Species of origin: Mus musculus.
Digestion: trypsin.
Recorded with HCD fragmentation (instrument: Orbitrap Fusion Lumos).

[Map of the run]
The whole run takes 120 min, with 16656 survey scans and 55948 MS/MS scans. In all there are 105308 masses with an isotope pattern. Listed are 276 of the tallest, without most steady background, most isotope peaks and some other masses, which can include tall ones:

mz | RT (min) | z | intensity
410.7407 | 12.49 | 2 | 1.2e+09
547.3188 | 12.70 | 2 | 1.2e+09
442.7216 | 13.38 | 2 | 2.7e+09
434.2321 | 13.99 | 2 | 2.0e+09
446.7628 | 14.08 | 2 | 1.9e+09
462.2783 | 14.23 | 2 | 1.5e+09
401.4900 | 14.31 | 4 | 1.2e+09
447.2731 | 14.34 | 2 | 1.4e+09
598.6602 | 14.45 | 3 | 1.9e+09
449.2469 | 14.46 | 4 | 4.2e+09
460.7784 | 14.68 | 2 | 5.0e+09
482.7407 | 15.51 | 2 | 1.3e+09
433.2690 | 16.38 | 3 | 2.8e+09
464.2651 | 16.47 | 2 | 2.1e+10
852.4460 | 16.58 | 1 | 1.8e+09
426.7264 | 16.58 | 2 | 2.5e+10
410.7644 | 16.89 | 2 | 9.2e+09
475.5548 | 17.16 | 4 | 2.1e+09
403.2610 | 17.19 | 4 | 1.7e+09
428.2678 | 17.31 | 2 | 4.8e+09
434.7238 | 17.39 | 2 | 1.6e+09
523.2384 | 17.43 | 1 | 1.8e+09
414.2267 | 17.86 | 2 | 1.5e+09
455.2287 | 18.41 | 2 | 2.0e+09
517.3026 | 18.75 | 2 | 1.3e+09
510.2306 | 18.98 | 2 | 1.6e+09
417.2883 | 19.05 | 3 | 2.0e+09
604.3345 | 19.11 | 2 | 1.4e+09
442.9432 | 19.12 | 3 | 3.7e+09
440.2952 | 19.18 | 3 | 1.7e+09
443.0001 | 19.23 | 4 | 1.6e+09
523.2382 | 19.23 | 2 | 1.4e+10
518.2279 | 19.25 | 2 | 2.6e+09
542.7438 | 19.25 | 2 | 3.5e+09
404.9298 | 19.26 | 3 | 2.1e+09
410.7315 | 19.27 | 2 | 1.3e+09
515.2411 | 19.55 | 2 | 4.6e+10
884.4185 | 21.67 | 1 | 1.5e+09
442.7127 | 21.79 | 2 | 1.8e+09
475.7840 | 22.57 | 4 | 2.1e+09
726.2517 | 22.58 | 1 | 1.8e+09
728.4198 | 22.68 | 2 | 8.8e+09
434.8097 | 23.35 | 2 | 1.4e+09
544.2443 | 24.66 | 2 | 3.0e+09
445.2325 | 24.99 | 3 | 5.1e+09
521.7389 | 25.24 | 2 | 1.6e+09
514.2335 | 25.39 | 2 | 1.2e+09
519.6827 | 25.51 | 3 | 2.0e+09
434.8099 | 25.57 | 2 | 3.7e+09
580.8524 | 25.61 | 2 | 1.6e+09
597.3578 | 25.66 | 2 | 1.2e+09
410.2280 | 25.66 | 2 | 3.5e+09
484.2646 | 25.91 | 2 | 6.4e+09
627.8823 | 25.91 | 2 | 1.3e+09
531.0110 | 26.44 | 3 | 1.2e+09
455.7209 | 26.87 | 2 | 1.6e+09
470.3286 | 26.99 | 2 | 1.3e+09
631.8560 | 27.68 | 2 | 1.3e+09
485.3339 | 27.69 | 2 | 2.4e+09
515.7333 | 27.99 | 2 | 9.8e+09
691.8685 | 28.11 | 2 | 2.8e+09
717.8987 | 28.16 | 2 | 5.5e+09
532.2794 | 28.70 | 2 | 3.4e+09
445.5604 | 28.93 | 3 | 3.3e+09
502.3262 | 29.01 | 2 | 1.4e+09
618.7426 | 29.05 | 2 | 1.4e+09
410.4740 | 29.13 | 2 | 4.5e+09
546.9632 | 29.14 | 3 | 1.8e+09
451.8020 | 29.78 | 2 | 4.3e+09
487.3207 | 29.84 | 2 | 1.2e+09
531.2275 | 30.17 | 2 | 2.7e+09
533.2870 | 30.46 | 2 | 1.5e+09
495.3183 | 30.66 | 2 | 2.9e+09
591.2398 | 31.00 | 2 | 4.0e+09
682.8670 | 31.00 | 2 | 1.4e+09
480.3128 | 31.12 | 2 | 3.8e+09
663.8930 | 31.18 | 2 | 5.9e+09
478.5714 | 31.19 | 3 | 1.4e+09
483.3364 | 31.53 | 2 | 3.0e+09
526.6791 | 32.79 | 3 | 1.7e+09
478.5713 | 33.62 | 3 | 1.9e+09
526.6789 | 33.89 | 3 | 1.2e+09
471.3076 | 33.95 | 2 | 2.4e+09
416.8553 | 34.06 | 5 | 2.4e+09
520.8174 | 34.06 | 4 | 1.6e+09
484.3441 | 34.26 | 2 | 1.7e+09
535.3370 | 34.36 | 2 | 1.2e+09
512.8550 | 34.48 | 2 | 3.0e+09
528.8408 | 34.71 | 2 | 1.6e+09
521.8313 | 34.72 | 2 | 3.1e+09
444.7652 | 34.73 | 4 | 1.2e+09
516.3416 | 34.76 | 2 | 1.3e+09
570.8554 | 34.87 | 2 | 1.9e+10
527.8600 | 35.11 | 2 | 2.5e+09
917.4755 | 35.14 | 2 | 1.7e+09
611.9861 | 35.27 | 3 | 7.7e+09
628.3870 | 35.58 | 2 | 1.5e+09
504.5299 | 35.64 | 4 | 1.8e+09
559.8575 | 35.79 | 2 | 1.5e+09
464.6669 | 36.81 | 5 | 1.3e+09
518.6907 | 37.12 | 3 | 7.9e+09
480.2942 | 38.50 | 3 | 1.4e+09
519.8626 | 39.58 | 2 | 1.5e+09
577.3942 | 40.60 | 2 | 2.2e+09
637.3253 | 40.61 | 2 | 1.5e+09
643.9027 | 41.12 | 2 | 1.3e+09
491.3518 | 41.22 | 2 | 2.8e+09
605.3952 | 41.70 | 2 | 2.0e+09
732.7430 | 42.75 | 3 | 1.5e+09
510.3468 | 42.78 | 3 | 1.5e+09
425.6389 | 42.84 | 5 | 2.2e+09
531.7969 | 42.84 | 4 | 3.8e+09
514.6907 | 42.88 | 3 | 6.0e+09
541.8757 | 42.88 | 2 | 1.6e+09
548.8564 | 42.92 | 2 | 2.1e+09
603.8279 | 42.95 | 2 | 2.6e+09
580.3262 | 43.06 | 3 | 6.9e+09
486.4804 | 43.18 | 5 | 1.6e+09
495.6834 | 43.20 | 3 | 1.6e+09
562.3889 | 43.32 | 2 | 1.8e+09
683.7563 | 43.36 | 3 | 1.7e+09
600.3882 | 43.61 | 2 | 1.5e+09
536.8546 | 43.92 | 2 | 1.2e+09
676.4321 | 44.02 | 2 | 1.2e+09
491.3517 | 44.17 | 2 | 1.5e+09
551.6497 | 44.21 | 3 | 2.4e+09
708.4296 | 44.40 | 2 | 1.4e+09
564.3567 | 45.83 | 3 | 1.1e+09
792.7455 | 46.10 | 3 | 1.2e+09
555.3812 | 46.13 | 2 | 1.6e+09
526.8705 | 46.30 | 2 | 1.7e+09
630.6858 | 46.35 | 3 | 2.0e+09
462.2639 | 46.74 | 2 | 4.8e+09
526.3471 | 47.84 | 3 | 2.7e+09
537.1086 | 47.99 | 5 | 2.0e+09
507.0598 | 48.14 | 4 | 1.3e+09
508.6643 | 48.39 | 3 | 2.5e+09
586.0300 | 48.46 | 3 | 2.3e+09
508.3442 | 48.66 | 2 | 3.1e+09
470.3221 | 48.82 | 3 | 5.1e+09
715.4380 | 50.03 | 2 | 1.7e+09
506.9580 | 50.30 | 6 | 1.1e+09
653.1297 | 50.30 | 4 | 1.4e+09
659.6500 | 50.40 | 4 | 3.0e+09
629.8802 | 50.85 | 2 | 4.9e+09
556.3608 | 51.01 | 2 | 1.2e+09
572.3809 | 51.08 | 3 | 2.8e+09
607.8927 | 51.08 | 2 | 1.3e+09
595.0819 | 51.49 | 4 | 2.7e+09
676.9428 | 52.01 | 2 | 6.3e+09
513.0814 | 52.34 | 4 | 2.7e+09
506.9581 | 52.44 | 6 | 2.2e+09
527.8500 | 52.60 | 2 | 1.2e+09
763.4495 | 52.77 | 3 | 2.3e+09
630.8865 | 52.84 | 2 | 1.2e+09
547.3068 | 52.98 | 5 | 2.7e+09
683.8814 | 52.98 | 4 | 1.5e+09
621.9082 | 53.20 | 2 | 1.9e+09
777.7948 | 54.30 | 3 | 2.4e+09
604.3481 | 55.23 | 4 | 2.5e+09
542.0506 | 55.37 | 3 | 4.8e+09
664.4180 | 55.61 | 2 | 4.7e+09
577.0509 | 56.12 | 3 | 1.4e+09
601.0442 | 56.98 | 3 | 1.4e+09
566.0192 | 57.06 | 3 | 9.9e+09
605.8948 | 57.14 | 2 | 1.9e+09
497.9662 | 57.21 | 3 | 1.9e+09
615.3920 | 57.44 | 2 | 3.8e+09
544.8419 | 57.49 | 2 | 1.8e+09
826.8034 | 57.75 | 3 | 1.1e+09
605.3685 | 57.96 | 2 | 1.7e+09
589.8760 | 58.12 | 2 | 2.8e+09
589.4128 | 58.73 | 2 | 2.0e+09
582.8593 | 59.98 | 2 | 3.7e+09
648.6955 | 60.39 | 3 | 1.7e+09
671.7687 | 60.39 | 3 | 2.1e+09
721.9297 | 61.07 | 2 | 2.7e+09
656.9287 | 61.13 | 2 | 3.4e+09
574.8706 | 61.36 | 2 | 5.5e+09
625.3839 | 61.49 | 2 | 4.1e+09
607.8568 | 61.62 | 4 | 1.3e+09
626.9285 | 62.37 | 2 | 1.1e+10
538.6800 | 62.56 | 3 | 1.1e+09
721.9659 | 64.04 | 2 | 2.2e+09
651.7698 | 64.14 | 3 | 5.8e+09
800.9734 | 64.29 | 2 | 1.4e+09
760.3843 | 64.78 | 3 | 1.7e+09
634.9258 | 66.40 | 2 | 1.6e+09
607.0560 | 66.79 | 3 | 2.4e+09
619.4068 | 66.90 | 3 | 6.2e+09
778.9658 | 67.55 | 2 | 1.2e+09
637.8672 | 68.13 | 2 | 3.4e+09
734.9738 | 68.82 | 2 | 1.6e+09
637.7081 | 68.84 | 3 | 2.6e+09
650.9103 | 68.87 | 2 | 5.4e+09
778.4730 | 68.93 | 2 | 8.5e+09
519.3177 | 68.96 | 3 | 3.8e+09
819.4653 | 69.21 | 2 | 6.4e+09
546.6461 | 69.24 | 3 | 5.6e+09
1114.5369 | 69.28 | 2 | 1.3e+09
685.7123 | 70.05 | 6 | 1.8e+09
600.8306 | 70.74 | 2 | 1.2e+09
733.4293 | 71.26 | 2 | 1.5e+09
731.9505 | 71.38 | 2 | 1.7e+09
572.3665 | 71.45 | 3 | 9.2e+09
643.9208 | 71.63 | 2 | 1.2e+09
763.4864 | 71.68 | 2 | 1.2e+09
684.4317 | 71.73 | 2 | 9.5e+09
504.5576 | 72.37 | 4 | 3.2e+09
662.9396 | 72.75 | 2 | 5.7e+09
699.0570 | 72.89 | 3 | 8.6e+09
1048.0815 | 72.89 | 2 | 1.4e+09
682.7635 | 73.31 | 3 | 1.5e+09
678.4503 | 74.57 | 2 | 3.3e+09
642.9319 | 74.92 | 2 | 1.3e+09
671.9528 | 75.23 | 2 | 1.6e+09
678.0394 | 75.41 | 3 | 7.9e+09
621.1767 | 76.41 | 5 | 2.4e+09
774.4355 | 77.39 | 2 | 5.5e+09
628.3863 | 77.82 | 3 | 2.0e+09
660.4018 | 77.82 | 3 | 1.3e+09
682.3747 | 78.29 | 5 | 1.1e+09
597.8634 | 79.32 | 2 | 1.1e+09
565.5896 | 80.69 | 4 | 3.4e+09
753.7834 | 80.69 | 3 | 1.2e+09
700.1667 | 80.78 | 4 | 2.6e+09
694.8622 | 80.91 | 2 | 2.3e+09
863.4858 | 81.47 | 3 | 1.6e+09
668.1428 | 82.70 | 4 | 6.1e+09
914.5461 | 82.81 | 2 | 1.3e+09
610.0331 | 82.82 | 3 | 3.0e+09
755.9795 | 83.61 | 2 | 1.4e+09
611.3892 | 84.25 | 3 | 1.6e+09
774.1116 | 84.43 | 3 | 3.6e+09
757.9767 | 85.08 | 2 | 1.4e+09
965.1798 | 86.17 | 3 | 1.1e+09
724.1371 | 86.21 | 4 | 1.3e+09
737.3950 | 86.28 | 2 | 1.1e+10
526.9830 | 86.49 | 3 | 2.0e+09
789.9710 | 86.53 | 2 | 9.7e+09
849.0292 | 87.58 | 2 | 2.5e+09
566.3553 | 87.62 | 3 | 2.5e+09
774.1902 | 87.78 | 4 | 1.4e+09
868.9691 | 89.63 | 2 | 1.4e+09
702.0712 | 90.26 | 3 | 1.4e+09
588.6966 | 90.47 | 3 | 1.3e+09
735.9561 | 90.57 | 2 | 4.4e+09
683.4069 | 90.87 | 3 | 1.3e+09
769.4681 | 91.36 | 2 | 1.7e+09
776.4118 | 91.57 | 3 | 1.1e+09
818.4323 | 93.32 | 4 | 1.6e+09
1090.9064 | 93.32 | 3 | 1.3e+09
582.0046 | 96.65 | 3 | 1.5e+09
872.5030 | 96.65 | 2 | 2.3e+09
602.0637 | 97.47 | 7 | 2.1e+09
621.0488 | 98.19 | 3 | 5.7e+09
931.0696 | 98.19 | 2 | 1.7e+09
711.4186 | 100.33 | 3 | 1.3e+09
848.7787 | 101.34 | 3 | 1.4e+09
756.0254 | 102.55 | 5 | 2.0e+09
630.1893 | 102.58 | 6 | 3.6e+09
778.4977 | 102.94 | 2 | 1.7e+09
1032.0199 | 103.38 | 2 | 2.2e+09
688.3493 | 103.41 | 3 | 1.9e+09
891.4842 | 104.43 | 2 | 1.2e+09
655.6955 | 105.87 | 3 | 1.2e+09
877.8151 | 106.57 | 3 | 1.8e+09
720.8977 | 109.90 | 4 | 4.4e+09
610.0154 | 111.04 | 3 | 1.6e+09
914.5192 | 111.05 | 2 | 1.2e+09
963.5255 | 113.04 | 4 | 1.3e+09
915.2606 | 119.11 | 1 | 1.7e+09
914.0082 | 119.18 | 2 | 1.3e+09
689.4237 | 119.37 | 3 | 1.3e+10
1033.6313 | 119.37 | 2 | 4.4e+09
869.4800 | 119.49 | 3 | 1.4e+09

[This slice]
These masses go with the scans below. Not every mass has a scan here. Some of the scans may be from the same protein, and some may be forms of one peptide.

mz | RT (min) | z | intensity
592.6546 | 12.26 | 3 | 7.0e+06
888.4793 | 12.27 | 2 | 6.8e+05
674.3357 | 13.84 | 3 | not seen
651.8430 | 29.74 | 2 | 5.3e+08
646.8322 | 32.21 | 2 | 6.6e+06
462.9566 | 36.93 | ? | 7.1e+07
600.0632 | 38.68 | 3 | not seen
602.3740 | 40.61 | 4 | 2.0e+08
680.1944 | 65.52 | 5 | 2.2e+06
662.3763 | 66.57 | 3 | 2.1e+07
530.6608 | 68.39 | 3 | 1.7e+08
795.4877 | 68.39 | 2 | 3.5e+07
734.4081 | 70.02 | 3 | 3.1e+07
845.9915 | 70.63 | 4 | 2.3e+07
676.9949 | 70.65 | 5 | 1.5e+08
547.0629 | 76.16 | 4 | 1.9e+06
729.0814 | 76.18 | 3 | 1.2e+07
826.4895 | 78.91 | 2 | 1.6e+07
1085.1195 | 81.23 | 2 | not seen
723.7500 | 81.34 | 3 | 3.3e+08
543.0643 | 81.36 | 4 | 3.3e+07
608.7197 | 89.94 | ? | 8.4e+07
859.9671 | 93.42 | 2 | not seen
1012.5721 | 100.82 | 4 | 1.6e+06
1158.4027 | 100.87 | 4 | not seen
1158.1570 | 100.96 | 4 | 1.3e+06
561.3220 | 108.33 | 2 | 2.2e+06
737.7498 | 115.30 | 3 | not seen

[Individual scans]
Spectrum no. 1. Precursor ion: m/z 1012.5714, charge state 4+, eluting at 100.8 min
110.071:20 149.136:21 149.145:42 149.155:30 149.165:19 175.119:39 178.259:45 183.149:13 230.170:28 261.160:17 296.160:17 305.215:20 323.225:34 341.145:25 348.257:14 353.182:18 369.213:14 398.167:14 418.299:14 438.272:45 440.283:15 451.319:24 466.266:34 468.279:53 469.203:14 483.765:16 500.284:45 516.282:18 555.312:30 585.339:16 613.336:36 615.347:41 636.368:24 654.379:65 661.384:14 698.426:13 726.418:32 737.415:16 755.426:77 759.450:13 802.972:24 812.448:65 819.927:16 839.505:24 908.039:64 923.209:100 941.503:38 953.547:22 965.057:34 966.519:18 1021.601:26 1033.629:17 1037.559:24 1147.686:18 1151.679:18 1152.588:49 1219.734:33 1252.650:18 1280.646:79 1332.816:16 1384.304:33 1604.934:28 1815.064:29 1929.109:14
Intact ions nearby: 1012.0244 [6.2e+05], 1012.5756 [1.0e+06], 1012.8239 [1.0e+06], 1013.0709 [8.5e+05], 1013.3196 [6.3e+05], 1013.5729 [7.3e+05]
Fragment assignments: y1 175.119; y4 500.284; y6 1033.629; y8 1219.734; y9 1332.816; y11++ 759.450; y12 1604.934; y12++ 802.972; y14 1815.064; y14++ 908.039; y15 1929.109; y15++ 965.057; y16++ 1021.601; y18++ 1151.679; y23++ 1384.304; y23+++ 923.209; b1 468.279; b2 555.312; b3 654.379; b4 755.426; b5 812.448; b7 966.519; b8 1037.559; b9 1152.588; b10 1280.646; b3-H2O 636.368; b4-H2O 737.415; a1 440.283; a10 1252.650; internal IF 261.160; internal PPT 296.160; internal DQP 341.145; internal PPTG 353.182; internal PTGI 369.213; internal IINP 438.272; internal PPTGI 466.266; internal PGADQ 469.203; internal PTGIF 516.282; internal PPTGIF 613.336; cleaved tag 305.215
Peptide call: [TMTpro]-YSVTGPGADQPPTGIFIINPISGQLSVTK[TMTpro]PLDR
Reliability: almost certain
Close rivals: none found
Protein: Cadherin-2 (Cdh2, P15116)

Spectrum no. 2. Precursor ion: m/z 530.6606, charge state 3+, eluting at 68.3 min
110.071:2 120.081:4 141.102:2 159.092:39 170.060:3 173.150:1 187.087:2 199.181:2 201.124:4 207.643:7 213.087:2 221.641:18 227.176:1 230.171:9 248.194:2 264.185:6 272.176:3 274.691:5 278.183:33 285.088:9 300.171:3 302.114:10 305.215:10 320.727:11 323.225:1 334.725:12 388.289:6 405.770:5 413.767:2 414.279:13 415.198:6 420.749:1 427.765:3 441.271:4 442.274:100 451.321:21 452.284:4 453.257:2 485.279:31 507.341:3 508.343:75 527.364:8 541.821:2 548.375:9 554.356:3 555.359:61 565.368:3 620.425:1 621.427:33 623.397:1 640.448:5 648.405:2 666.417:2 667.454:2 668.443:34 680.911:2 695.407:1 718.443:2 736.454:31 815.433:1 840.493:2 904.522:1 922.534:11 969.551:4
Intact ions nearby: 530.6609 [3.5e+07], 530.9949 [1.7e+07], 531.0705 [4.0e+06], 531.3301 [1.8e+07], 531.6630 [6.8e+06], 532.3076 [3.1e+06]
Fragment assignments: y1 451.321; y2 508.343; y3 621.427; y4 736.454; y5 922.534; b1 442.274; b1++ 221.641; b2 555.359; b2++ 278.183; b3 668.443; b3++ 334.725; b4++ 427.765; b5 969.551; b5++ 485.279; b6++ 541.821; y4-H2O 718.443; y5-H2O 904.522; y5-NH3++ 453.257; a1 414.279; a2 527.364; a3 640.448; internal LL-CO 199.181; internal LL 227.176; internal LW-CO 272.176; internal LW 300.171; internal WD 302.114; internal LWD 415.198; imm. H 110.071; imm. W 159.092; cleaved tag 305.215
Peptide call: [TMTpro]-HLLWDLGK[TMTpro]
Reliability: almost certain
Close rivals: none found
Protein: Succinate dehydrogenase cytochrome b560 subunit, mitochondrial (Sdhc, Q9CZB0)

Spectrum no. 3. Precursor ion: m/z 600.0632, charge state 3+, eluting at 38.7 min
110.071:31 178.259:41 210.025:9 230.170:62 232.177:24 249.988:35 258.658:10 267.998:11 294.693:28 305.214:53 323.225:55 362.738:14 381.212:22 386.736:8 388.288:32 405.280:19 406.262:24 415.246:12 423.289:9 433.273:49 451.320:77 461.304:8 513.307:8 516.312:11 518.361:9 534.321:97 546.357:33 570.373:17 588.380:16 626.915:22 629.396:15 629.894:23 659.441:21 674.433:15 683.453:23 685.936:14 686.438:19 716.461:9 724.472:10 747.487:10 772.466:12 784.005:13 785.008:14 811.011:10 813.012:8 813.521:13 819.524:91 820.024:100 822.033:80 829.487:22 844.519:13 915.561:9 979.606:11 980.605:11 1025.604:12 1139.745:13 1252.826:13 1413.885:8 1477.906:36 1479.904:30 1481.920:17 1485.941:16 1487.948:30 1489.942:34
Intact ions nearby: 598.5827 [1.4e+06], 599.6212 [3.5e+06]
Fragment assignments: y1 451.320; y5 1139.745; y5++ 570.373; y6 1252.826; y6++ 626.915; y7++ 683.453; b1 433.273; b2 546.357; b3 659.441; b4 716.461; b5 844.519; b6 915.561; b7++ 674.433; a1 405.280; a2 518.361; cleaved tag 305.214
Peptide call: [TMTpro]-QILGQAK[TMTpro]K[TMTpro]
Reliability: almost certain
Close rivals: none found
Protein: Cytochrome c oxidase subunit NDUFA4 (Ndufa4, Q62425)

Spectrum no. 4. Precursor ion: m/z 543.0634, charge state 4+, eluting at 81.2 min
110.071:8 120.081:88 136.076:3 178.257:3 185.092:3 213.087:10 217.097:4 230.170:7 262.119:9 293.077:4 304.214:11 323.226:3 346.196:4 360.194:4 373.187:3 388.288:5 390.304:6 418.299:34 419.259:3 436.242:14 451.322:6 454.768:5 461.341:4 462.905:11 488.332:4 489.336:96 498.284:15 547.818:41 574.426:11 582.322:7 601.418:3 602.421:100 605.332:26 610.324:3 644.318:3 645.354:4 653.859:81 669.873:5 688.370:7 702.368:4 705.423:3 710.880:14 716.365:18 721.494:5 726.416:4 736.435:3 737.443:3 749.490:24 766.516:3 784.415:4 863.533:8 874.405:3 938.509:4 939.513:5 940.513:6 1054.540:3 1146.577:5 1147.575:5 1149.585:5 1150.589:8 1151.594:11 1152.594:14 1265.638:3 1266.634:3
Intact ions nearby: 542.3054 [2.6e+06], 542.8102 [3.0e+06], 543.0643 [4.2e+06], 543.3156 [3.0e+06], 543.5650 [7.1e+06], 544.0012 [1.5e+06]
Fragment assignments: y1 451.322; y2++ 304.214; y4++ 454.768; y5++ 498.284; y6++ 547.818; y7++ 605.332; y8++ 653.859; y8+++ 436.242; y9++ 710.880; y10++ 784.415; b1 418.299; b2 489.336; b3 602.421; b4 749.490; b5 863.533; y3-NH3 705.423; y9-NH3++ 702.368; a1 390.304; a2 461.341; a3 574.426; a4 721.494; internal PD-CO 185.092; internal PD 213.087; internal FN 262.119; internal VSW 373.187; imm. F 120.081
Peptide call: [TMTpro]-LALFNPDVSWDRK[TMTpro]
Reliability: almost certain
Close rivals: none found
Protein: Cytochrome c oxidase subunit NDUFA4 (Ndufa4, Q62425)

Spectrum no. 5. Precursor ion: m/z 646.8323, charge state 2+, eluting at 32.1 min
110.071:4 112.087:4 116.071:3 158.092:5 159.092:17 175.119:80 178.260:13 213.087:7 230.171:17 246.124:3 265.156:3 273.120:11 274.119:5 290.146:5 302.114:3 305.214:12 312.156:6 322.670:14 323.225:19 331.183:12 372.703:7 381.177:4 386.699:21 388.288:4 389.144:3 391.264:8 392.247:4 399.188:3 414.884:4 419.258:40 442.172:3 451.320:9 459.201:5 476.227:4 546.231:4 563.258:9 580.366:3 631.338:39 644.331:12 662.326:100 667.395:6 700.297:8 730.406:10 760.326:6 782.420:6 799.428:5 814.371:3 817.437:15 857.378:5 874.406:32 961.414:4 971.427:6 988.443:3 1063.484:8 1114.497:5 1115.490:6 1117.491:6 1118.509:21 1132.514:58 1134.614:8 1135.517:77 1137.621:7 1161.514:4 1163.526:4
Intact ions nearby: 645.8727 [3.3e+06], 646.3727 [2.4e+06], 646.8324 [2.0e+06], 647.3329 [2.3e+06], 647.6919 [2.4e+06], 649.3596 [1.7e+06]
Fragment assignments: y1 175.119; y2 290.146; y3 476.227; y4 563.258; y5 662.326; y7 874.406; b1 419.258; b3 631.338; b4 730.406; b5 817.437; y1-NH3 158.092; y2-NH3 273.120; y3-NH3 459.201; y4-NH3 546.231; y6-NH3 760.326; y7-NH3 857.378; b5-H2O 799.428; a1 391.264; internal PD 213.087; internal SW-CO 246.124; internal SW 274.119; internal WD 302.114; internal PDV 312.156; internal SWD 389.144; internal PDVS 399.188; internal PDVSWD 700.297; imm. R-NH3 112.087; imm. W 159.092; cleaved tag 305.214
Peptide call: [TMTpro]-NPDVSWDR
Reliability: almost certain
Close rivals: none found
Protein: Cytochrome c oxidase subunit NDUFA4 (Ndufa4, Q62425)

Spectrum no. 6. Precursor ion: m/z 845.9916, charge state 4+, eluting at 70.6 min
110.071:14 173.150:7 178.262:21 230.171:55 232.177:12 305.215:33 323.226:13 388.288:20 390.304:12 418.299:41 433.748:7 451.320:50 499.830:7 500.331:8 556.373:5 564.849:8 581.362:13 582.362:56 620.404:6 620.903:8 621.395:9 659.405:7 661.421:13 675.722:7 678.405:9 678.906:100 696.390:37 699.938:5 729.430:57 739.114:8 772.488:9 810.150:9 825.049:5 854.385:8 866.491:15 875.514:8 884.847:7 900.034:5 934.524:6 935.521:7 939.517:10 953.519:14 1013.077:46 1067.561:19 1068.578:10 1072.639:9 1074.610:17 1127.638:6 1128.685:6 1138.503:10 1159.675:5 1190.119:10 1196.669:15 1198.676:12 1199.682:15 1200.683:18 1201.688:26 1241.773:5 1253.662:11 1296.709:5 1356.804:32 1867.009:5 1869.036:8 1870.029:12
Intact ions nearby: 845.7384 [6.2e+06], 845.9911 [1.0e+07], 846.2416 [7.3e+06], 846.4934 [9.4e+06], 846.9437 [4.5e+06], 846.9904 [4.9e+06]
Fragment assignments: y1 451.320; y2 582.362; y3 729.430; y4 866.491; y4++ 433.748; y5 953.519; y6 1067.561; y8 1253.662; y10++ 900.034; y12++ 1013.077; y12+++ 675.722; b1 418.299; b2 581.362; b3 696.390; b4 1128.685; b4++ 564.849; b5 1241.773; b5++ 621.395; b6 1356.804; b6++ 678.906; b11+++ 739.114; b13+++ 810.150; b15+++ 884.847; a1 390.304; internal PEK[TMTpro] 659.405; internal DK[TMTpro]I 661.421; internal PEK[TMTpro]L 772.488; imm. H 110.071; cleaved tag 305.215
Peptide call: [TMTpro]-LYDK[TMTpro]IDPEK[TMTpro]LSVNSHFMK[TMTpro]
Reliability: almost certain
Close rivals: none found
Protein: Acyl carrier protein, mitochondrial (Ndufab1, Q9CR21)

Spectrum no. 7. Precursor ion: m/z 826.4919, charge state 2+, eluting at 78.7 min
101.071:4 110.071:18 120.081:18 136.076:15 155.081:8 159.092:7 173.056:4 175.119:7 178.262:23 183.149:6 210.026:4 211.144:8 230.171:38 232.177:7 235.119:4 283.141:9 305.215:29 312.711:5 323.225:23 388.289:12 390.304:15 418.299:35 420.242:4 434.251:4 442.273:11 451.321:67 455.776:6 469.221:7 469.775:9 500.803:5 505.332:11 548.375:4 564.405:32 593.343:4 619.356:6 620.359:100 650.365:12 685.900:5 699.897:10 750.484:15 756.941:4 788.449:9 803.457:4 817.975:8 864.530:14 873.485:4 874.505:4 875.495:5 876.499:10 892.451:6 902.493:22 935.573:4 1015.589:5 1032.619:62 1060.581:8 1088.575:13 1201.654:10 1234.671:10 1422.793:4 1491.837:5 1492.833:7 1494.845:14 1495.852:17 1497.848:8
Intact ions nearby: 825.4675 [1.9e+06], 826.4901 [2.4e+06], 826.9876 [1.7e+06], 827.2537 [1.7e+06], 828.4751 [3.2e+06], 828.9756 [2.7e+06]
Fragment assignments: y1 451.321; y2 564.405; y3 750.484; y4 864.530; y5 935.573; y6 1032.619; y8 1234.671; b1 418.299; b2 505.332; b3 620.359; b5 788.449; b6 902.493; b7 1088.575; b8 1201.654; y6-NH3 1015.589; a1 390.304; a7 1060.581; precursor-NH3++ 817.975; internal PAN 283.141; internal PANW 469.221; imm. W 159.092; cleaved tag 305.215
Peptide call: [TMTpro]-LSDPANWLK[TMTpro]
Reliability: almost certain
Close rivals: none found
Protein: Cadherin-2 (Cdh2, P15116)

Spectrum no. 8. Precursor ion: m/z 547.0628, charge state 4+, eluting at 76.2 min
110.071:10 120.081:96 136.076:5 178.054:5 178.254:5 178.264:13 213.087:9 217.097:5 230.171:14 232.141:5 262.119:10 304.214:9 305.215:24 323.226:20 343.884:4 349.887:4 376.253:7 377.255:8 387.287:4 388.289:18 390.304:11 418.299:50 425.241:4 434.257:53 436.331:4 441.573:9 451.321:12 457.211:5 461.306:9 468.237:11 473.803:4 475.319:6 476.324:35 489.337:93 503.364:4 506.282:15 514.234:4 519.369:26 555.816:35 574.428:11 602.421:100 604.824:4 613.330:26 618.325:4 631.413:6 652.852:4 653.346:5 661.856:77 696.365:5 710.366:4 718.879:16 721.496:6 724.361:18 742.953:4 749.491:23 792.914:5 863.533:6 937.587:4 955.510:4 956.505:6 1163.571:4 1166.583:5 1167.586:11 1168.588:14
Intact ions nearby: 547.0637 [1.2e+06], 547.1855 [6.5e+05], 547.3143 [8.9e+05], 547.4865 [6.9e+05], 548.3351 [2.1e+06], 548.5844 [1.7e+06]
Compared with scan 4, the neutral mass is about 16.00 Da heavier. The peaks in common include scan 4's b1, b2, b3, b4, b5, y1 and y2++. Shifted by that mass, divided by the ion's charge: that scan's y5++ to 506.282, y6++ to 555.816, y7++ to 613.330, y8++ to 661.856, y8+++ to 441.573.
Fragment assignments: y1 451.321; y2++ 304.214; y5++ 506.282; y6++ 555.816; y7++ 613.330; y8++ 661.856; y8+++ 441.573; y9++ 718.879; b1 418.299; b2 489.337; b3 602.421; b4 749.491; b5 863.533; y8-H2O++ 652.852; y8-NH3++ 653.346; y9-NH3++ 710.366; a1 390.304; a3 574.428; a4 721.496; internal PD 213.087; internal FN 262.119; imm. F 120.081; cleaved tag 305.215
Peptide call: [TMTpro]-LALFNPDVSW[Oxidation]DRK[TMTpro]
Reliability: more likely than not
Close rivals: none found
Protein: Cytochrome c oxidase subunit NDUFA4 (Ndufa4, Q62425), if the peptide is right

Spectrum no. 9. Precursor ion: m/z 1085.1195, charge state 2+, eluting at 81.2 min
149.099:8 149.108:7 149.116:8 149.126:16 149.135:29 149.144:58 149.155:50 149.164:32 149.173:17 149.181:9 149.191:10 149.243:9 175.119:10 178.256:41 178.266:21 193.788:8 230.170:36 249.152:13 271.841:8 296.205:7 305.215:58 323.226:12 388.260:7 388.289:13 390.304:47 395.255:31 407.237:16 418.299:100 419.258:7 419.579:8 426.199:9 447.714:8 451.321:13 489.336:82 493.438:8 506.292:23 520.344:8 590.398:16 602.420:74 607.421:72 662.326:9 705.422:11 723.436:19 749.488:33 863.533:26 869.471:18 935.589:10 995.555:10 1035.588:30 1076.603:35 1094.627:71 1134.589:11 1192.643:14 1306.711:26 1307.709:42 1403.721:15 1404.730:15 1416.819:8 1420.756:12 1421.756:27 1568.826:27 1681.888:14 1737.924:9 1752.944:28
Same neutral mass as scan 4, in a different charge state and at about the same time. The peaks in common include scan 4's b1, b2, b3, b4, b5 and y1.
Fragment assignments: y1 451.321; y2 607.421; y5 995.555; y6 1094.627; y8 1306.711; y9 1420.756; b1 418.299; b2 489.336; b3 602.420; b4 749.488; b5 863.533; y2-NH3 590.398; y3-NH3 705.422; y9-NH3 1403.721; a1 390.304; precursor-NH3++ 1076.603; internal NPDV 426.199; cleaved tag 305.215; y9-NH3 13C 1404.730
Peptide call: [TMTpro]-LALFNPDVSWDRK[TMTpro]
Reliability: almost certain
Close rivals: none found
Protein: Cytochrome c oxidase subunit NDUFA4 (Ndufa4, Q62425)

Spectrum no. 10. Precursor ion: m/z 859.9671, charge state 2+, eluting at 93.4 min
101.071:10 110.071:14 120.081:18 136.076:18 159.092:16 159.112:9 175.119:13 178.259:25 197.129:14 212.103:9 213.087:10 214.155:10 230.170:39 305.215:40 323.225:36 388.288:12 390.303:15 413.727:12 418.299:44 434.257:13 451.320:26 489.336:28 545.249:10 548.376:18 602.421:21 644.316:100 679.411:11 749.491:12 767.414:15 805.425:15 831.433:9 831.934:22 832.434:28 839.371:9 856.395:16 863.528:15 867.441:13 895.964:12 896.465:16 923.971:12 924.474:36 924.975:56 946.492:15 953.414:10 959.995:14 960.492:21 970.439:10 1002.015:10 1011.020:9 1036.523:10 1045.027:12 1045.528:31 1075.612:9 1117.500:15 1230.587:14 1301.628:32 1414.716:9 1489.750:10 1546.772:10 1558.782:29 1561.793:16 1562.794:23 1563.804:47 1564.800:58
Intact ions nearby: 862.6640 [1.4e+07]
Compared with scan 9, this peptide measures about 450.30 Da lighter. Recurring here: that scan's b1, b2, b3, b4 and b5. Moved by the same mass: that scan's y5 to 545.249 (y4 here), y6 to 644.316 (y5 here), y8 to 856.395 (y7 here), y9 to 970.439 (y8 here).
Fragment assignments: y1 175.119; y4 545.249; y5 644.316; y7 856.395; y8 970.439; y9 1117.500; y10 1230.587; y11 1301.628; b1 418.299; b2 489.336; b3 602.421; b4 749.491; b5 863.528; b7 1075.612; y7-NH3 839.371; y8-NH3 953.414; a1 390.303; imm. F 120.081; imm. W 159.092; cleaved tag 305.215
Peptide call: [TMTpro]-LALFNPDVSWD[Dehydrated]R
Reliability: about even
Close rivals: [TMTpro]-LALFNPDVS[Dehydrated]WDR, less likely
The peaks do not settle the modification site.
Protein: Cytochrome c oxidase subunit NDUFA4 (Ndufa4, Q62425)

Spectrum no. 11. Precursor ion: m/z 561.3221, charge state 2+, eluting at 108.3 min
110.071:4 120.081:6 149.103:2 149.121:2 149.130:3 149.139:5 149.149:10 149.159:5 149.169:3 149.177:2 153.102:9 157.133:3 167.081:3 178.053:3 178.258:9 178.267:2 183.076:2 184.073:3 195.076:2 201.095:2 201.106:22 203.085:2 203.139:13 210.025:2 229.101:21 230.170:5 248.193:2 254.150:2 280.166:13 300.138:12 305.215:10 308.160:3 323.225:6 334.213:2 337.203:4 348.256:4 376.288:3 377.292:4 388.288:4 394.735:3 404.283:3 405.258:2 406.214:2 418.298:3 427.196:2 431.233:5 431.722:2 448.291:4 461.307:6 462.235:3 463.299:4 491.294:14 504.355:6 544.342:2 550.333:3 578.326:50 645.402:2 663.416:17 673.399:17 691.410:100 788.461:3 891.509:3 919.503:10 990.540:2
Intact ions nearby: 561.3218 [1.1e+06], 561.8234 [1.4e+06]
Fragment assignments: y2 203.139; y4 431.233; b1 491.294; b2 578.326; b3 691.410; b4 788.461; b5 919.503; b6 990.540; b3-H2O 673.399; a1 463.299; a2 550.333; a3 663.416; a5 891.509; internal PM-CO 201.106; internal MA 203.085; internal PM 229.101; internal PMA 300.138; cleaved tag 305.215
Peptide call: [TMTpro]-WSLPMAL
Reliability: highly likely
Close rivals: none found
Protein: Succinate dehydrogenase cytochrome b560 subunit, mitochondrial (Sdhc, Q9CZB0)

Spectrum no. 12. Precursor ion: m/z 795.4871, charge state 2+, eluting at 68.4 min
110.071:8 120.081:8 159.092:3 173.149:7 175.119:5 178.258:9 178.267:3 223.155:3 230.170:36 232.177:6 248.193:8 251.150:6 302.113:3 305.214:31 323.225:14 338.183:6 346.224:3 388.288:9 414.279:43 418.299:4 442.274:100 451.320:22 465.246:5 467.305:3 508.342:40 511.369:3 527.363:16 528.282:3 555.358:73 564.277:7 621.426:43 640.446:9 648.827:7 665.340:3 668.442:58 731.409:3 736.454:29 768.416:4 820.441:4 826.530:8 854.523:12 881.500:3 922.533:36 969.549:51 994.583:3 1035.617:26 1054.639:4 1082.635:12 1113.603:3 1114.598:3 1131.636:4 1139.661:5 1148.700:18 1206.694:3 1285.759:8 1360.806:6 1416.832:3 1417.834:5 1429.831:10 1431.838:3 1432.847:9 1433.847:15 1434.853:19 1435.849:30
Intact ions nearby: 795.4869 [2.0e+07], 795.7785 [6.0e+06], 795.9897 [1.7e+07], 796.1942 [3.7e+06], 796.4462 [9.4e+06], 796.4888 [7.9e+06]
Same neutral mass as scan 2, in a different charge state and at about the same time. Shared peaks include that scan's b2, b3, b5, y1, y2, y3, y4 and y5.
Fragment assignments: y1 451.320; y2 508.342; y3 621.426; y4 736.454; y5 922.533; y6 1035.617; y7 1148.700; b1 442.274; b2 555.358; b3 668.442; b4 854.523; b5 969.549; b6 1082.635; b7 1139.661; a1 414.279; a2 527.363; a3 640.446; a4 826.530; a6 1054.639; internal WD 302.113; internal LLWD 528.282; imm. H 110.071; imm. W 159.092; cleaved tag 305.214
Peptide call: [TMTpro]-HLLWDLGK[TMTpro]
Reliability: almost certain
Close rivals: none found
Protein: Succinate dehydrogenase cytochrome b560 subunit, mitochondrial (Sdhc, Q9CZB0)

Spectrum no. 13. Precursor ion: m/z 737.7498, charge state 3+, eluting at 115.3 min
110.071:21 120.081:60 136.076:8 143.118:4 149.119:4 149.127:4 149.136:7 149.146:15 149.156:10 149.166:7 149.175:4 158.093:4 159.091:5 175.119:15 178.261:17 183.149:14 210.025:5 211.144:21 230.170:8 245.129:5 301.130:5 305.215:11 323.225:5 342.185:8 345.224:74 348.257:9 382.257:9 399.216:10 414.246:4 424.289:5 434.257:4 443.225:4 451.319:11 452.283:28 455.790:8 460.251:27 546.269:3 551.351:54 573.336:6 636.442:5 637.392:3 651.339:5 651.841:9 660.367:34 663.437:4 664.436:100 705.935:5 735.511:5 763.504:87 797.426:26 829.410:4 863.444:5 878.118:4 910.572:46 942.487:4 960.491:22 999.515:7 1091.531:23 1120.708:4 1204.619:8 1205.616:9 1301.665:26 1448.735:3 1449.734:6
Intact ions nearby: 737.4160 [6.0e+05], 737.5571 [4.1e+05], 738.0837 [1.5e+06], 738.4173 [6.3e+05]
Fragment assignments: y1 175.119; y3 345.224; y4 460.251; y5 573.336; y6 660.367; y7 797.426; y7++ 399.216; y8 960.491; y9 1091.531; y9++ 546.269; y10 1204.619; y11 1301.665; y11++ 651.339; y12 1448.735; b1 452.283; b2 551.351; b3 664.436; b4 763.504; b5 910.572; b7 1120.708; y1-NH3 158.093; y4-NH3 443.225; y8-H2O 942.487; a1 424.289; a3 636.442; a4 735.511; internal PL-CO 183.149; internal PL 211.144; internal FP 245.129; internal YH 301.130; internal PLM 342.185; imm. H 110.071; imm. F 120.081; imm. Y 136.076; cleaved tag 305.215; y10 13C 1205.616; y12 13C 1449.734
Peptide call: [TMTpro]-FVLVFPLMYHSLN[Deamidated]GIR
Reliability: almost certain
Close rivals: none found
Protein: Succinate dehydrogenase cytochrome b560 subunit, mitochondrial (Sdhc, Q9CZB0)

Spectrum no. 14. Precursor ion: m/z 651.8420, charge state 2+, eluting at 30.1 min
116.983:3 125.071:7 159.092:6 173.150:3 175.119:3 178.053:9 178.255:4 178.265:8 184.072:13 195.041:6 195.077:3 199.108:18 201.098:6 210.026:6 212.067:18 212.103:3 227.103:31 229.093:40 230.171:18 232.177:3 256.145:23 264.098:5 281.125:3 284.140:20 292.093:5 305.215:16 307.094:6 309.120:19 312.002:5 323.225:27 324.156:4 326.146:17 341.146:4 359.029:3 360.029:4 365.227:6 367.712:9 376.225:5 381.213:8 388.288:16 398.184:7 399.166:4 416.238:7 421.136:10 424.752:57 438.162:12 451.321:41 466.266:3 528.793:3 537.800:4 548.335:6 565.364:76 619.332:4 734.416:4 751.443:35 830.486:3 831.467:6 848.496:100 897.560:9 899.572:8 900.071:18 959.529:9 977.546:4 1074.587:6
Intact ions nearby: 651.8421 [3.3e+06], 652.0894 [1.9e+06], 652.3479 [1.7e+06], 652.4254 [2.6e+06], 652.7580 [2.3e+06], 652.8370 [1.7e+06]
Fragment assignments: y1 451.321; y2 565.364; y3 751.443; y4 848.496; y4++ 424.752; y5 977.546; y6 1074.587; y6++ 537.800; b2 229.093; b3 326.146; y2-NH3 548.335; y3-NH3 734.416; y4-H2O 830.486; y4-NH3 831.467; y4-NH3++ 416.238; y5-H2O 959.529; y6-H2O++ 528.793; b2-NH3 212.067; b3-NH3 309.120; b4-NH3 438.162; a2 201.098; internal PE-CO 199.108; internal NP 212.103; internal PE 227.103; internal PW-CO 256.145; internal PW 284.140; internal PEP 324.156; internal NPE 341.146; internal PWN 398.184; imm. W 159.092; cleaved tag 305.215
Peptide call: NNPEPWNK[TMTpro]
Reliability: almost certain
Close rivals: none found
Protein: Cytochrome c oxidase subunit NDUFA4 (Ndufa4, Q62425)

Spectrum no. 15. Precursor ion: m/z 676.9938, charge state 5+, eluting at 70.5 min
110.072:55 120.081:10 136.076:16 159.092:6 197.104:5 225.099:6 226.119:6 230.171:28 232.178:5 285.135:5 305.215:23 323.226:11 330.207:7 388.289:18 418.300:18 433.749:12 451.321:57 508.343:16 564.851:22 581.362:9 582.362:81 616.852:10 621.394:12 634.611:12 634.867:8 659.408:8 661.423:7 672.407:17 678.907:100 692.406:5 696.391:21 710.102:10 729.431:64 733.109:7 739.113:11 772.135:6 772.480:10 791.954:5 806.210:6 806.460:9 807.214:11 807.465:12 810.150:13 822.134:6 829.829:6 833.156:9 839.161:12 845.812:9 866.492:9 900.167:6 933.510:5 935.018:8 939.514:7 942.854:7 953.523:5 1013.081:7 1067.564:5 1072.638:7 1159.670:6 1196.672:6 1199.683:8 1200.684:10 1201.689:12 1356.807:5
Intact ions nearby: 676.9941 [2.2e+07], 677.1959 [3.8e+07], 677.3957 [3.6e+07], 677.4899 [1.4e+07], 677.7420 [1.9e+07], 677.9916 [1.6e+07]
Same neutral mass as scan 6, at another charge and at about the same time. Recurring here: that scan's y1, y2, y3, y4, y4++, y5, y6 and y12++.
Fragment assignments: y1 451.321; y2 582.362; y3 729.431; y4 866.492; y4++ 433.749; y5 953.523; y6 1067.564; y12++ 1013.081; b1 418.300; b2 581.362; b3 696.391; b4++ 564.851; b5++ 621.394; b6 1356.807; b6++ 678.907; b8++ 791.954; b9+++ 672.407; b10+++ 710.102; b11+++ 739.113; b12+++ 772.135; b13+++ 810.150; b14+++ 839.161; internal SH-CO 197.104; internal SH 225.099; internal HF 285.135; internal PEK[TMTpro] 659.408; internal DK[TMTpro]I 661.423; imm. H 110.072; imm. F 120.081; imm. Y 136.076; cleaved tag 305.215
Peptide call: [TMTpro]-LYDK[TMTpro]IDPEK[TMTpro]LSVNSHFMK[TMTpro]
Reliability: almost certain
Close rivals: none found
Protein: Acyl carrier protein, mitochondrial (Ndufab1, Q9CR21)

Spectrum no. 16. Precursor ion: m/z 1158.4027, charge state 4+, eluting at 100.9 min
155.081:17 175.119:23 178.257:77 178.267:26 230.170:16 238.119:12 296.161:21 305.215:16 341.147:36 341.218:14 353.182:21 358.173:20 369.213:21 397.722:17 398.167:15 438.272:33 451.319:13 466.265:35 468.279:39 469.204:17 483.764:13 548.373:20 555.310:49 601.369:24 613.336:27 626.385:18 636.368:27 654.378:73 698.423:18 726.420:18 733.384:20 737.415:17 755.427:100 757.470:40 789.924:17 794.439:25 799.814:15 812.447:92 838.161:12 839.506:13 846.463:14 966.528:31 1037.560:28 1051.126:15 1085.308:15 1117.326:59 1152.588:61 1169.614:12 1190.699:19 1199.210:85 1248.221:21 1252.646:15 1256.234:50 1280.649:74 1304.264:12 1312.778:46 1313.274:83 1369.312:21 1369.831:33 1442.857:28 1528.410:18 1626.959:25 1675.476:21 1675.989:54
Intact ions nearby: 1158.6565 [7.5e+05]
Fragment assignments: y1 175.119; y5 601.369; y6 757.470; y19++ 1199.210; y19+++ 799.814; y20++ 1256.234; y21++ 1312.778; y22++ 1369.312; y23++ 1442.857; y27++ 1626.959; y28++ 1675.476; y28+++ 1117.326; b1 468.279; b2 555.310; b3 654.378; b4 755.427; b5 812.447; b7 966.528; b8 1037.560; b9 1152.588; b10 1280.649; y19-NH3++ 1190.699; y21-NH3++ 1304.264; b3-H2O 636.368; b4-H2O 737.415; b5-H2O 794.439; a3 626.385; a10 1252.646; internal GP 155.081; internal PPT 296.161; internal DQP 341.147; internal IIN 341.218; internal PPTG 353.182; internal PTGI 369.213; internal IINP 438.272; internal PPTGI 466.265; internal PGADQ 469.204; internal PPTGIF 613.336; cleaved tag 305.215; y21++ 13C 1313.274; y28++ 13C 1675.989
Peptide call: [TMTpro]-YSVTGPGADQPPTGIFIINPISGQLSVTK[TMTpro]PLDRELIAR isolated at M+1
Reliability: highly likely
Close rivals: none found
Protein: Cadherin-2 (Cdh2, P15116)

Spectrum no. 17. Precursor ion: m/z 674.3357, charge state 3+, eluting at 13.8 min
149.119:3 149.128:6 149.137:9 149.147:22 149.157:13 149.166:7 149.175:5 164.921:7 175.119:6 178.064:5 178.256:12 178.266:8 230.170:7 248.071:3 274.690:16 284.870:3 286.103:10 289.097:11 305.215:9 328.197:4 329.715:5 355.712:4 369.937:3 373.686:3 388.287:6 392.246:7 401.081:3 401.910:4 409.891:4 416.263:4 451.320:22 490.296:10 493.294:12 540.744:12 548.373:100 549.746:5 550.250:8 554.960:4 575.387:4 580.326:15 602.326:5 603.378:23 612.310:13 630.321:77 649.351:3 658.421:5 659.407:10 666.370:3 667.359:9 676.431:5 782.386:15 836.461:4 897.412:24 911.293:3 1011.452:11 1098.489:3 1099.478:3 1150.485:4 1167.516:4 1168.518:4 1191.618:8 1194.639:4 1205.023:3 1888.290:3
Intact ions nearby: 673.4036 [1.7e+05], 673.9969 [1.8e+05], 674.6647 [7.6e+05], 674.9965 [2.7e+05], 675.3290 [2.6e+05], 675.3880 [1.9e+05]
Fragment assignments: y1 451.320; y2 548.373; y2++ 274.690; y3 676.431; y4 836.461; b1 392.246; b2 493.294; b3 580.326; b4 667.359; b5 782.386; b6 897.412; b7 1011.452; b8 1098.489; y3-H2O 658.421; y3-NH3 659.407; b4-H2O 649.351; b9-H2O 1167.516; internal SC[Carbamidomethyl] 248.071; internal C[Carbamidomethyl]Q 289.097; cleaved tag 305.215; b9-H2O 13C 1168.518
Peptide call: [TMTpro]-STSSDDNSSC[Carbamidomethyl]QPK[TMTpro]
Reliability: highly likely
Close rivals: none found
Protein: Transcobalamin-2 (Tcn2, O88968)

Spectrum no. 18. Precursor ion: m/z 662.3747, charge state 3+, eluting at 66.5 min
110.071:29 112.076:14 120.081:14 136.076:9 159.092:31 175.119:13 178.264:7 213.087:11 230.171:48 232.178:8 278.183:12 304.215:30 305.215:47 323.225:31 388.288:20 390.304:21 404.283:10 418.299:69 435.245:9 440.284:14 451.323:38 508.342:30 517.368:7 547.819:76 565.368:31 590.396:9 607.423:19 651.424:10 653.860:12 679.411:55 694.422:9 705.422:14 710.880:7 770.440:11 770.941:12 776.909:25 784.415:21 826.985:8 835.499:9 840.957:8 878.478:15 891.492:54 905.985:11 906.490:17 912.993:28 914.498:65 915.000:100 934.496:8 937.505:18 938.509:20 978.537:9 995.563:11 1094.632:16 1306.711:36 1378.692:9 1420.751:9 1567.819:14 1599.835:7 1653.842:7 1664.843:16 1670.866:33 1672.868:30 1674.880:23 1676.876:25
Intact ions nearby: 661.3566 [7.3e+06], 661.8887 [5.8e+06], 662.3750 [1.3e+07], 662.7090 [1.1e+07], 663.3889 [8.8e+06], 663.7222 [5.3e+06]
Relative to scan 9, this peptide measures about 184.12 Da lighter. Shared peaks include scan 9's b1, y1, y2, y5, y6, y8 and y9. Moved by the same mass: scan 9's b4 to 565.368 (b2 here), b5 to 679.411 (b3 here).
Fragment assignments: y1 451.323; y2 607.423; y2++ 304.215; y5 995.563; y6 1094.632; y6++ 547.819; y8 1306.711; y8++ 653.860; y9 1420.751; y9++ 710.880; y10 1567.819; y10++ 784.415; b1 418.299; b2 565.368; b3 679.411; b5 891.492; b9 1378.692; y2-NH3 590.396; y3-NH3 705.422; y5-NH3 978.537; a1 390.304; internal PD 213.087; imm. F 120.081; imm. W 159.092; cleaved tag 305.215
Peptide call: [TMTpro]-LFNPDVSWDRK[TMTpro]
Reliability: almost certain
Close rivals: none found
Protein: Cytochrome c oxidase subunit NDUFA4 (Ndufa4, Q62425)

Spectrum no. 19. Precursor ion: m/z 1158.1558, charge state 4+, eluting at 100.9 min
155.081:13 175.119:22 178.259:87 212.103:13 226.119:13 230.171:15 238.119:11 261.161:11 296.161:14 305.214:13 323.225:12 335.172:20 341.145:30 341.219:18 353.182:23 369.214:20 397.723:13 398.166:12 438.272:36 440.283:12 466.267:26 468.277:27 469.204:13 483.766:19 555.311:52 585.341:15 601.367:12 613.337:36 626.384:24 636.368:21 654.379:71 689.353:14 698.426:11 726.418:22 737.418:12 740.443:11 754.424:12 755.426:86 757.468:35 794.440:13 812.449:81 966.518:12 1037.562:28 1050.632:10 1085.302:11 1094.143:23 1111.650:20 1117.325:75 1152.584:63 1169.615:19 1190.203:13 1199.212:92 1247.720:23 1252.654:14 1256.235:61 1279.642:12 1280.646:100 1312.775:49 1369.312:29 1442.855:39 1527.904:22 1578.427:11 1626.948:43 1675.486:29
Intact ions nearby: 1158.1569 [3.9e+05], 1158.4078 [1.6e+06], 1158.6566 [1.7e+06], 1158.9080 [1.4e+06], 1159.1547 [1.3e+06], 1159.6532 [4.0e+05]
Against scan 1, the neutral mass is about 582.34 Da heavier. The peaks in common include scan 1's b3, b4, b5, b7, b8, b9, b10 and y1. Shifted by that mass, divided by the ion's charge: scan 1's y11++ to 1050.632 (y16++ here), y12++ to 1094.143 (y17++ here), y14++ to 1199.212 (y19++ here), y15++ to 1256.235 (y20++ here), y16++ to 1312.775 (y21++ here).
Fragment assignments: y1 175.119; y5 601.367; y6 757.468; y16++ 1050.632; y17++ 1094.143; y19++ 1199.212; y20++ 1256.235; y21++ 1312.775; y22++ 1369.312; y23++ 1442.855; y25++ 1527.904; y26++ 1578.427; y27++ 1626.948; y28++ 1675.486; y28+++ 1117.325; b1 468.277; b2 555.311; b3 654.379; b4 755.426; b5 812.449; b7 966.518; b8 1037.562; b9 1152.584; b10 1280.646; y6-NH3 740.443; y19-H2O++ 1190.203; y20-NH3++ 1247.720; b3-H2O 636.368; b4-H2O 737.418; b5-H2O 794.440; a1 440.283; a3 626.384; a10 1252.654; internal GP 155.081; internal NP 212.103; internal QP 226.119; internal IF 261.161; internal PPT 296.161; internal DQP 341.145; internal IIN 341.219; internal PPTG 353.182; internal PTGI 369.214; internal IINP 438.272; internal PPTGI 466.267; internal PGADQ 469.204; internal PPTGIF 613.337; cleaved tag 305.214
Peptide call: [TMTpro]-YSVTGPGADQPPTGIFIINPISGQLSVTK[TMTpro]PLDRELIAR
Reliability: almost certain
Close rivals: none found
Protein: Cadherin-2 (Cdh2, P15116)

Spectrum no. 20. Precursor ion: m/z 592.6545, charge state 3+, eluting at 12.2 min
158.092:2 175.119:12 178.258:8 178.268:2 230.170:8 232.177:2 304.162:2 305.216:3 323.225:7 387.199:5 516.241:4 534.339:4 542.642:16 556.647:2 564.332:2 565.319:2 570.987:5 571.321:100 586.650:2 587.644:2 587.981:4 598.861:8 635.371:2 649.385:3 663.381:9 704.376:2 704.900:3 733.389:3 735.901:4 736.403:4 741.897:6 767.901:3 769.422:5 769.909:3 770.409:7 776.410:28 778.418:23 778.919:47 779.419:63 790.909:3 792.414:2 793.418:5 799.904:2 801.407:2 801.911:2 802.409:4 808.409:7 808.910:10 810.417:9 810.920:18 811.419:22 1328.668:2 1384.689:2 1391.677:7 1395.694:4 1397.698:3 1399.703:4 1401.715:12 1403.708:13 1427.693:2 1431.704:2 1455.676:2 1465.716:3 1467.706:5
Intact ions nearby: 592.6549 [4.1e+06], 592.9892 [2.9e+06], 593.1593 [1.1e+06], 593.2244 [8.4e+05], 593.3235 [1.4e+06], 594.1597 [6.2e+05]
Fragment assignments: y1 175.119; y2 304.162; b3 564.332; b4 635.371; b5++ 534.339; b6++ 598.861; b7++ 663.381; y1-NH3 158.092; y3-CH4SO 387.199; y4-CH4SO 516.241; y9-NH3 1397.698; b9-H2O++ 792.414; precursor-CH4SO+++ 571.321; precursor-H2O+++ 586.650; cleaved tag 305.216
Peptide call: [TMTpro]-GTTAK[TMTpro]EEM[Oxidation]ER
Reliability: highly likely
Close rivals: none found
Protein: Succinate dehydrogenase cytochrome b560 subunit, mitochondrial (Sdhc, Q9CZB0)

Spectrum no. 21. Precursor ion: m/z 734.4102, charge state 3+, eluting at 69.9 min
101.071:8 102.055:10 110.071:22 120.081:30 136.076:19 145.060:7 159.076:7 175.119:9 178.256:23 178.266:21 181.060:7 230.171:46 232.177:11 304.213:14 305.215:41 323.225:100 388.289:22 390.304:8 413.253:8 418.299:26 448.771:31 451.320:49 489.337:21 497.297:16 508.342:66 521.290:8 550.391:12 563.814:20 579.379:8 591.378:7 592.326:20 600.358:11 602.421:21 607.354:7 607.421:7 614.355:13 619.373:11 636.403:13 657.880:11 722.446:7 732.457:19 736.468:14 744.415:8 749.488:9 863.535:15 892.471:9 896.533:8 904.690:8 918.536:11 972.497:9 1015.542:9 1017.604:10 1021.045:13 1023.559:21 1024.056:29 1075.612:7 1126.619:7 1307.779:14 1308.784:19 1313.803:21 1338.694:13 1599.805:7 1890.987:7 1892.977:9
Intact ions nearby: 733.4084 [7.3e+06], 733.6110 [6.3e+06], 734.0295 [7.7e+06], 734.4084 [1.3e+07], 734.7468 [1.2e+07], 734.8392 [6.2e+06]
Compared with scan 4, this peptide measures about 31.98 Da heavier. The peaks in common include that scan's b1, b2, b3, b4, b5, y1 and y2++. Shifted by that mass, divided by the ion's charge: scan 4's y6++ to 563.814.
Fragment assignments: y1 451.320; y2 607.421; y2++ 304.213; y3 722.446; y6 1126.619; y6++ 563.814; y8 1338.694; y10 1599.805; y12++ 892.471; b1 418.299; b2 489.337; b3 602.421; b4 749.488; b5 863.535; b7 1075.612; a1 390.304; imm. F 120.081; cleaved tag 305.215
Peptide call: [TMTpro]-LALFNPDVSW[Dioxidation]DRK[TMTpro]
Reliability: highly likely
Close rivals: none found
Protein: Cytochrome c oxidase subunit NDUFA4 (Ndufa4, Q62425)

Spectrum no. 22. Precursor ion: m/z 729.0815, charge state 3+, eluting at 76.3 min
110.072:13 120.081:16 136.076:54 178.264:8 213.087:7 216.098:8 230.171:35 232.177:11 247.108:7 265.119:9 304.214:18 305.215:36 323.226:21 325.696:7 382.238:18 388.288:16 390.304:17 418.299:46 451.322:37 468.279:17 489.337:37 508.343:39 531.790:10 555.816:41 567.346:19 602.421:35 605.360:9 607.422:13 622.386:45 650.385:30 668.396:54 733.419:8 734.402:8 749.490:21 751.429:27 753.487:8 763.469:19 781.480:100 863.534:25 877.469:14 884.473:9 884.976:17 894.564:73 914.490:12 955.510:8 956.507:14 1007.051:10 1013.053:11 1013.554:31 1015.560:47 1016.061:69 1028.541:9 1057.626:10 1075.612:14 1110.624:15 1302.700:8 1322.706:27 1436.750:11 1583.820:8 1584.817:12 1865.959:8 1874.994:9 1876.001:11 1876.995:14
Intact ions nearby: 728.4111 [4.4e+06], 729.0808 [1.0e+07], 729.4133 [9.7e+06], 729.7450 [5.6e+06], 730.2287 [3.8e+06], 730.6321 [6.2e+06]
Compared with scan 4, this peptide measures about 16.00 Da heavier. Recurring here: that scan's b1, b2, b3, b4, b5, y1 and y2++. Moved by the same mass, divided by the ion's charge: that scan's y6++ to 555.816.
Fragment assignments: y1 451.322; y2 607.422; y2++ 304.214; y6 1110.624; y6++ 555.816; y8 1322.706; y9 1436.750; y10 1583.820; y12++ 884.473; b1 418.299; b2 489.337; b3 602.421; b4 749.490; b5 863.534; b7 1075.612; a1 390.304; imm. F 120.081; cleaved tag 305.215; y12++ 13C 884.976; y10 13C 1584.817
Peptide call: [TMTpro]-LALFNPDVSW[Oxidation]DRK[TMTpro]
Reliability: more likely than not
Close rivals: none found
Protein: Cytochrome c oxidase subunit NDUFA4 (Ndufa4, Q62425), if the peptide is right

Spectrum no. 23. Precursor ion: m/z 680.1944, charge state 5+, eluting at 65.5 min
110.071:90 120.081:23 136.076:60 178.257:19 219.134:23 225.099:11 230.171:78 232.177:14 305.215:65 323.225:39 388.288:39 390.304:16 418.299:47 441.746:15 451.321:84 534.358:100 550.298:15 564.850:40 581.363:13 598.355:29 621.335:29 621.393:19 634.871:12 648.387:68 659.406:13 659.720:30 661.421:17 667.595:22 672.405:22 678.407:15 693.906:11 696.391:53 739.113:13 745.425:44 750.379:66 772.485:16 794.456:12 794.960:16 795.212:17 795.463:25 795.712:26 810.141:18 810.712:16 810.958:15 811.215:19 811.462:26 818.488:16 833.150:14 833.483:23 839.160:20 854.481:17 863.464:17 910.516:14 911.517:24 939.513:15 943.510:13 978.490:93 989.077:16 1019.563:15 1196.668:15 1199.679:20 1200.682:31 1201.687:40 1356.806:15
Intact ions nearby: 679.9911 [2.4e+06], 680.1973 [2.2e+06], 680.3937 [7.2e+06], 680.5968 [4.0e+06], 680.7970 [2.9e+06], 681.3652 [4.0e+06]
Compared with scan 6, this peptide measures about 16.00 Da heavier. Recurring here: scan 6's b2, b3, b4++, b5++, b6, b11+++, b13+++ and y1. Shifted by that mass, divided by the ion's charge: that scan's y2 to 598.355, y3 to 745.425, y4++ to 441.746.
Fragment assignments: y1 451.321; y2 598.355; y3 745.425; y4++ 441.746; b1 418.299; b2 581.363; b3 696.391; b4++ 564.850; b5++ 621.393; b6 1356.806; b9+++ 672.405; b11+++ 739.113; b13+++ 810.141; b14+++ 839.160; y2-CH4SO 534.358; y4-CH4SO 818.488; y6-CH4SO 1019.563; a1 390.304; internal PEK[TMTpro] 659.406; internal DK[TMTpro]I 661.421; internal PEK[TMTpro]L 772.485; imm. H 110.071; imm. F 120.081; imm. Y 136.076; cleaved tag 305.215
Peptide call: [TMTpro]-LYDK[TMTpro]IDPEK[TMTpro]LSVNSHFM[Oxidation]K[TMTpro]
Reliability: almost certain
Close rivals: none found
Protein: Acyl carrier protein, mitochondrial (Ndufab1, Q9CR21)

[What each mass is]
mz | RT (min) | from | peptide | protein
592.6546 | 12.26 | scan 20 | [TMTpro]-GTTAK[TMTpro]EEM[Oxidation]ER | Sdhc
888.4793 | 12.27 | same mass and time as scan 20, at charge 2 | [TMTpro]-GTTAK[TMTpro]EEM[Oxidation]ER | Sdhc
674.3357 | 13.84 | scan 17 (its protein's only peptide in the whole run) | [TMTpro]-STSSDDNSSC[Carbamidomethyl]QPK[TMTpro] | Tcn2 (rests on one peptide)
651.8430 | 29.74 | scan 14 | NNPEPWNK[TMTpro] | Ndufa4
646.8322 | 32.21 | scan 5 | [TMTpro]-NPDVSWDR | Ndufa4
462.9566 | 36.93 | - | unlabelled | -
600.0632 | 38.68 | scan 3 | [TMTpro]-QILGQAK[TMTpro]K[TMTpro] | Ndufa4
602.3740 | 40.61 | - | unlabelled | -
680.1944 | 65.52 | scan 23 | [TMTpro]-LYDK[TMTpro]IDPEK[TMTpro]LSVNSHFM[Oxidation]K[TMTpro] | Ndufab1
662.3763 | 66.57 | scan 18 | [TMTpro]-LFNPDVSWDRK[TMTpro] | Ndufa4
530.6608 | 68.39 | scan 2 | [TMTpro]-HLLWDLGK[TMTpro] | Sdhc
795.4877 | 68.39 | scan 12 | [TMTpro]-HLLWDLGK[TMTpro] | Sdhc
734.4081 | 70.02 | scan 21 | [TMTpro]-LALFNPDVSW[Dioxidation]DRK[TMTpro] | Ndufa4
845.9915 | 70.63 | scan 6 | [TMTpro]-LYDK[TMTpro]IDPEK[TMTpro]LSVNSHFMK[TMTpro] | Ndufab1
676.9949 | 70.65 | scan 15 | [TMTpro]-LYDK[TMTpro]IDPEK[TMTpro]LSVNSHFMK[TMTpro] | Ndufab1
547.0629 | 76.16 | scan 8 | [TMTpro]-LALFNPDVSW[Oxidation]DRK[TMTpro] (uncertain) | Ndufa4, if the peptide is right
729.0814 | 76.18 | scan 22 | [TMTpro]-LALFNPDVSW[Oxidation]DRK[TMTpro] (uncertain) | Ndufa4, if the peptide is right
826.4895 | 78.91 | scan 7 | [TMTpro]-LSDPANWLK[TMTpro] | Cdh2
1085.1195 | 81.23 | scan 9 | [TMTpro]-LALFNPDVSWDRK[TMTpro] | Ndufa4
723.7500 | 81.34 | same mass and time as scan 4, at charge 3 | [TMTpro]-LALFNPDVSWDRK[TMTpro] | Ndufa4
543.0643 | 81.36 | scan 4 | [TMTpro]-LALFNPDVSWDRK[TMTpro] | Ndufa4
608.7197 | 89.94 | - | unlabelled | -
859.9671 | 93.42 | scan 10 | [TMTpro]-LALFNPDVSWD[Dehydrated]R (site uncertain) | Ndufa4
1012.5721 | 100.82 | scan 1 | [TMTpro]-YSVTGPGADQPPTGIFIINPISGQLSVTK[TMTpro]PLDR | Cdh2
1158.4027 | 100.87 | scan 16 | [TMTpro]-YSVTGPGADQPPTGIFIINPISGQLSVTK[TMTpro]PLDRELIAR isolated at M+1 | Cdh2
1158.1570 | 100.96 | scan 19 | [TMTpro]-YSVTGPGADQPPTGIFIINPISGQLSVTK[TMTpro]PLDRELIAR | Cdh2
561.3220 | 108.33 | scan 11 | [TMTpro]-WSLPMAL | Sdhc
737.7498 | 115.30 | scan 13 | [TMTpro]-FVLVFPLMYHSLN[Deamidated]GIR | Sdhc

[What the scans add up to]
- Scans 1, 7, 16 and 19: 3 peptides of Cadherin-2 (Cdh2, P15116). These scans cover residues 195-232 and 537-545 of its 906 residues.
- Scans 2, 11, 12, 13 and 20: 4 peptides of Succinate dehydrogenase cytochrome b560 subunit, mitochondrial (Sdhc, Q9CZB0). These scans cover residues 31-40, 61-67 and 118-141 of its 169 residues.
- Scans 3, 4, 5, 9, 10, 14, 18 and 21: 6 peptides of Cytochrome c oxidase subunit NDUFA4 (Ndufa4, Q62425). These scans cover residues 4-11 and 36-56 of its 82 residues. Scans 8 and 22 may belong here too.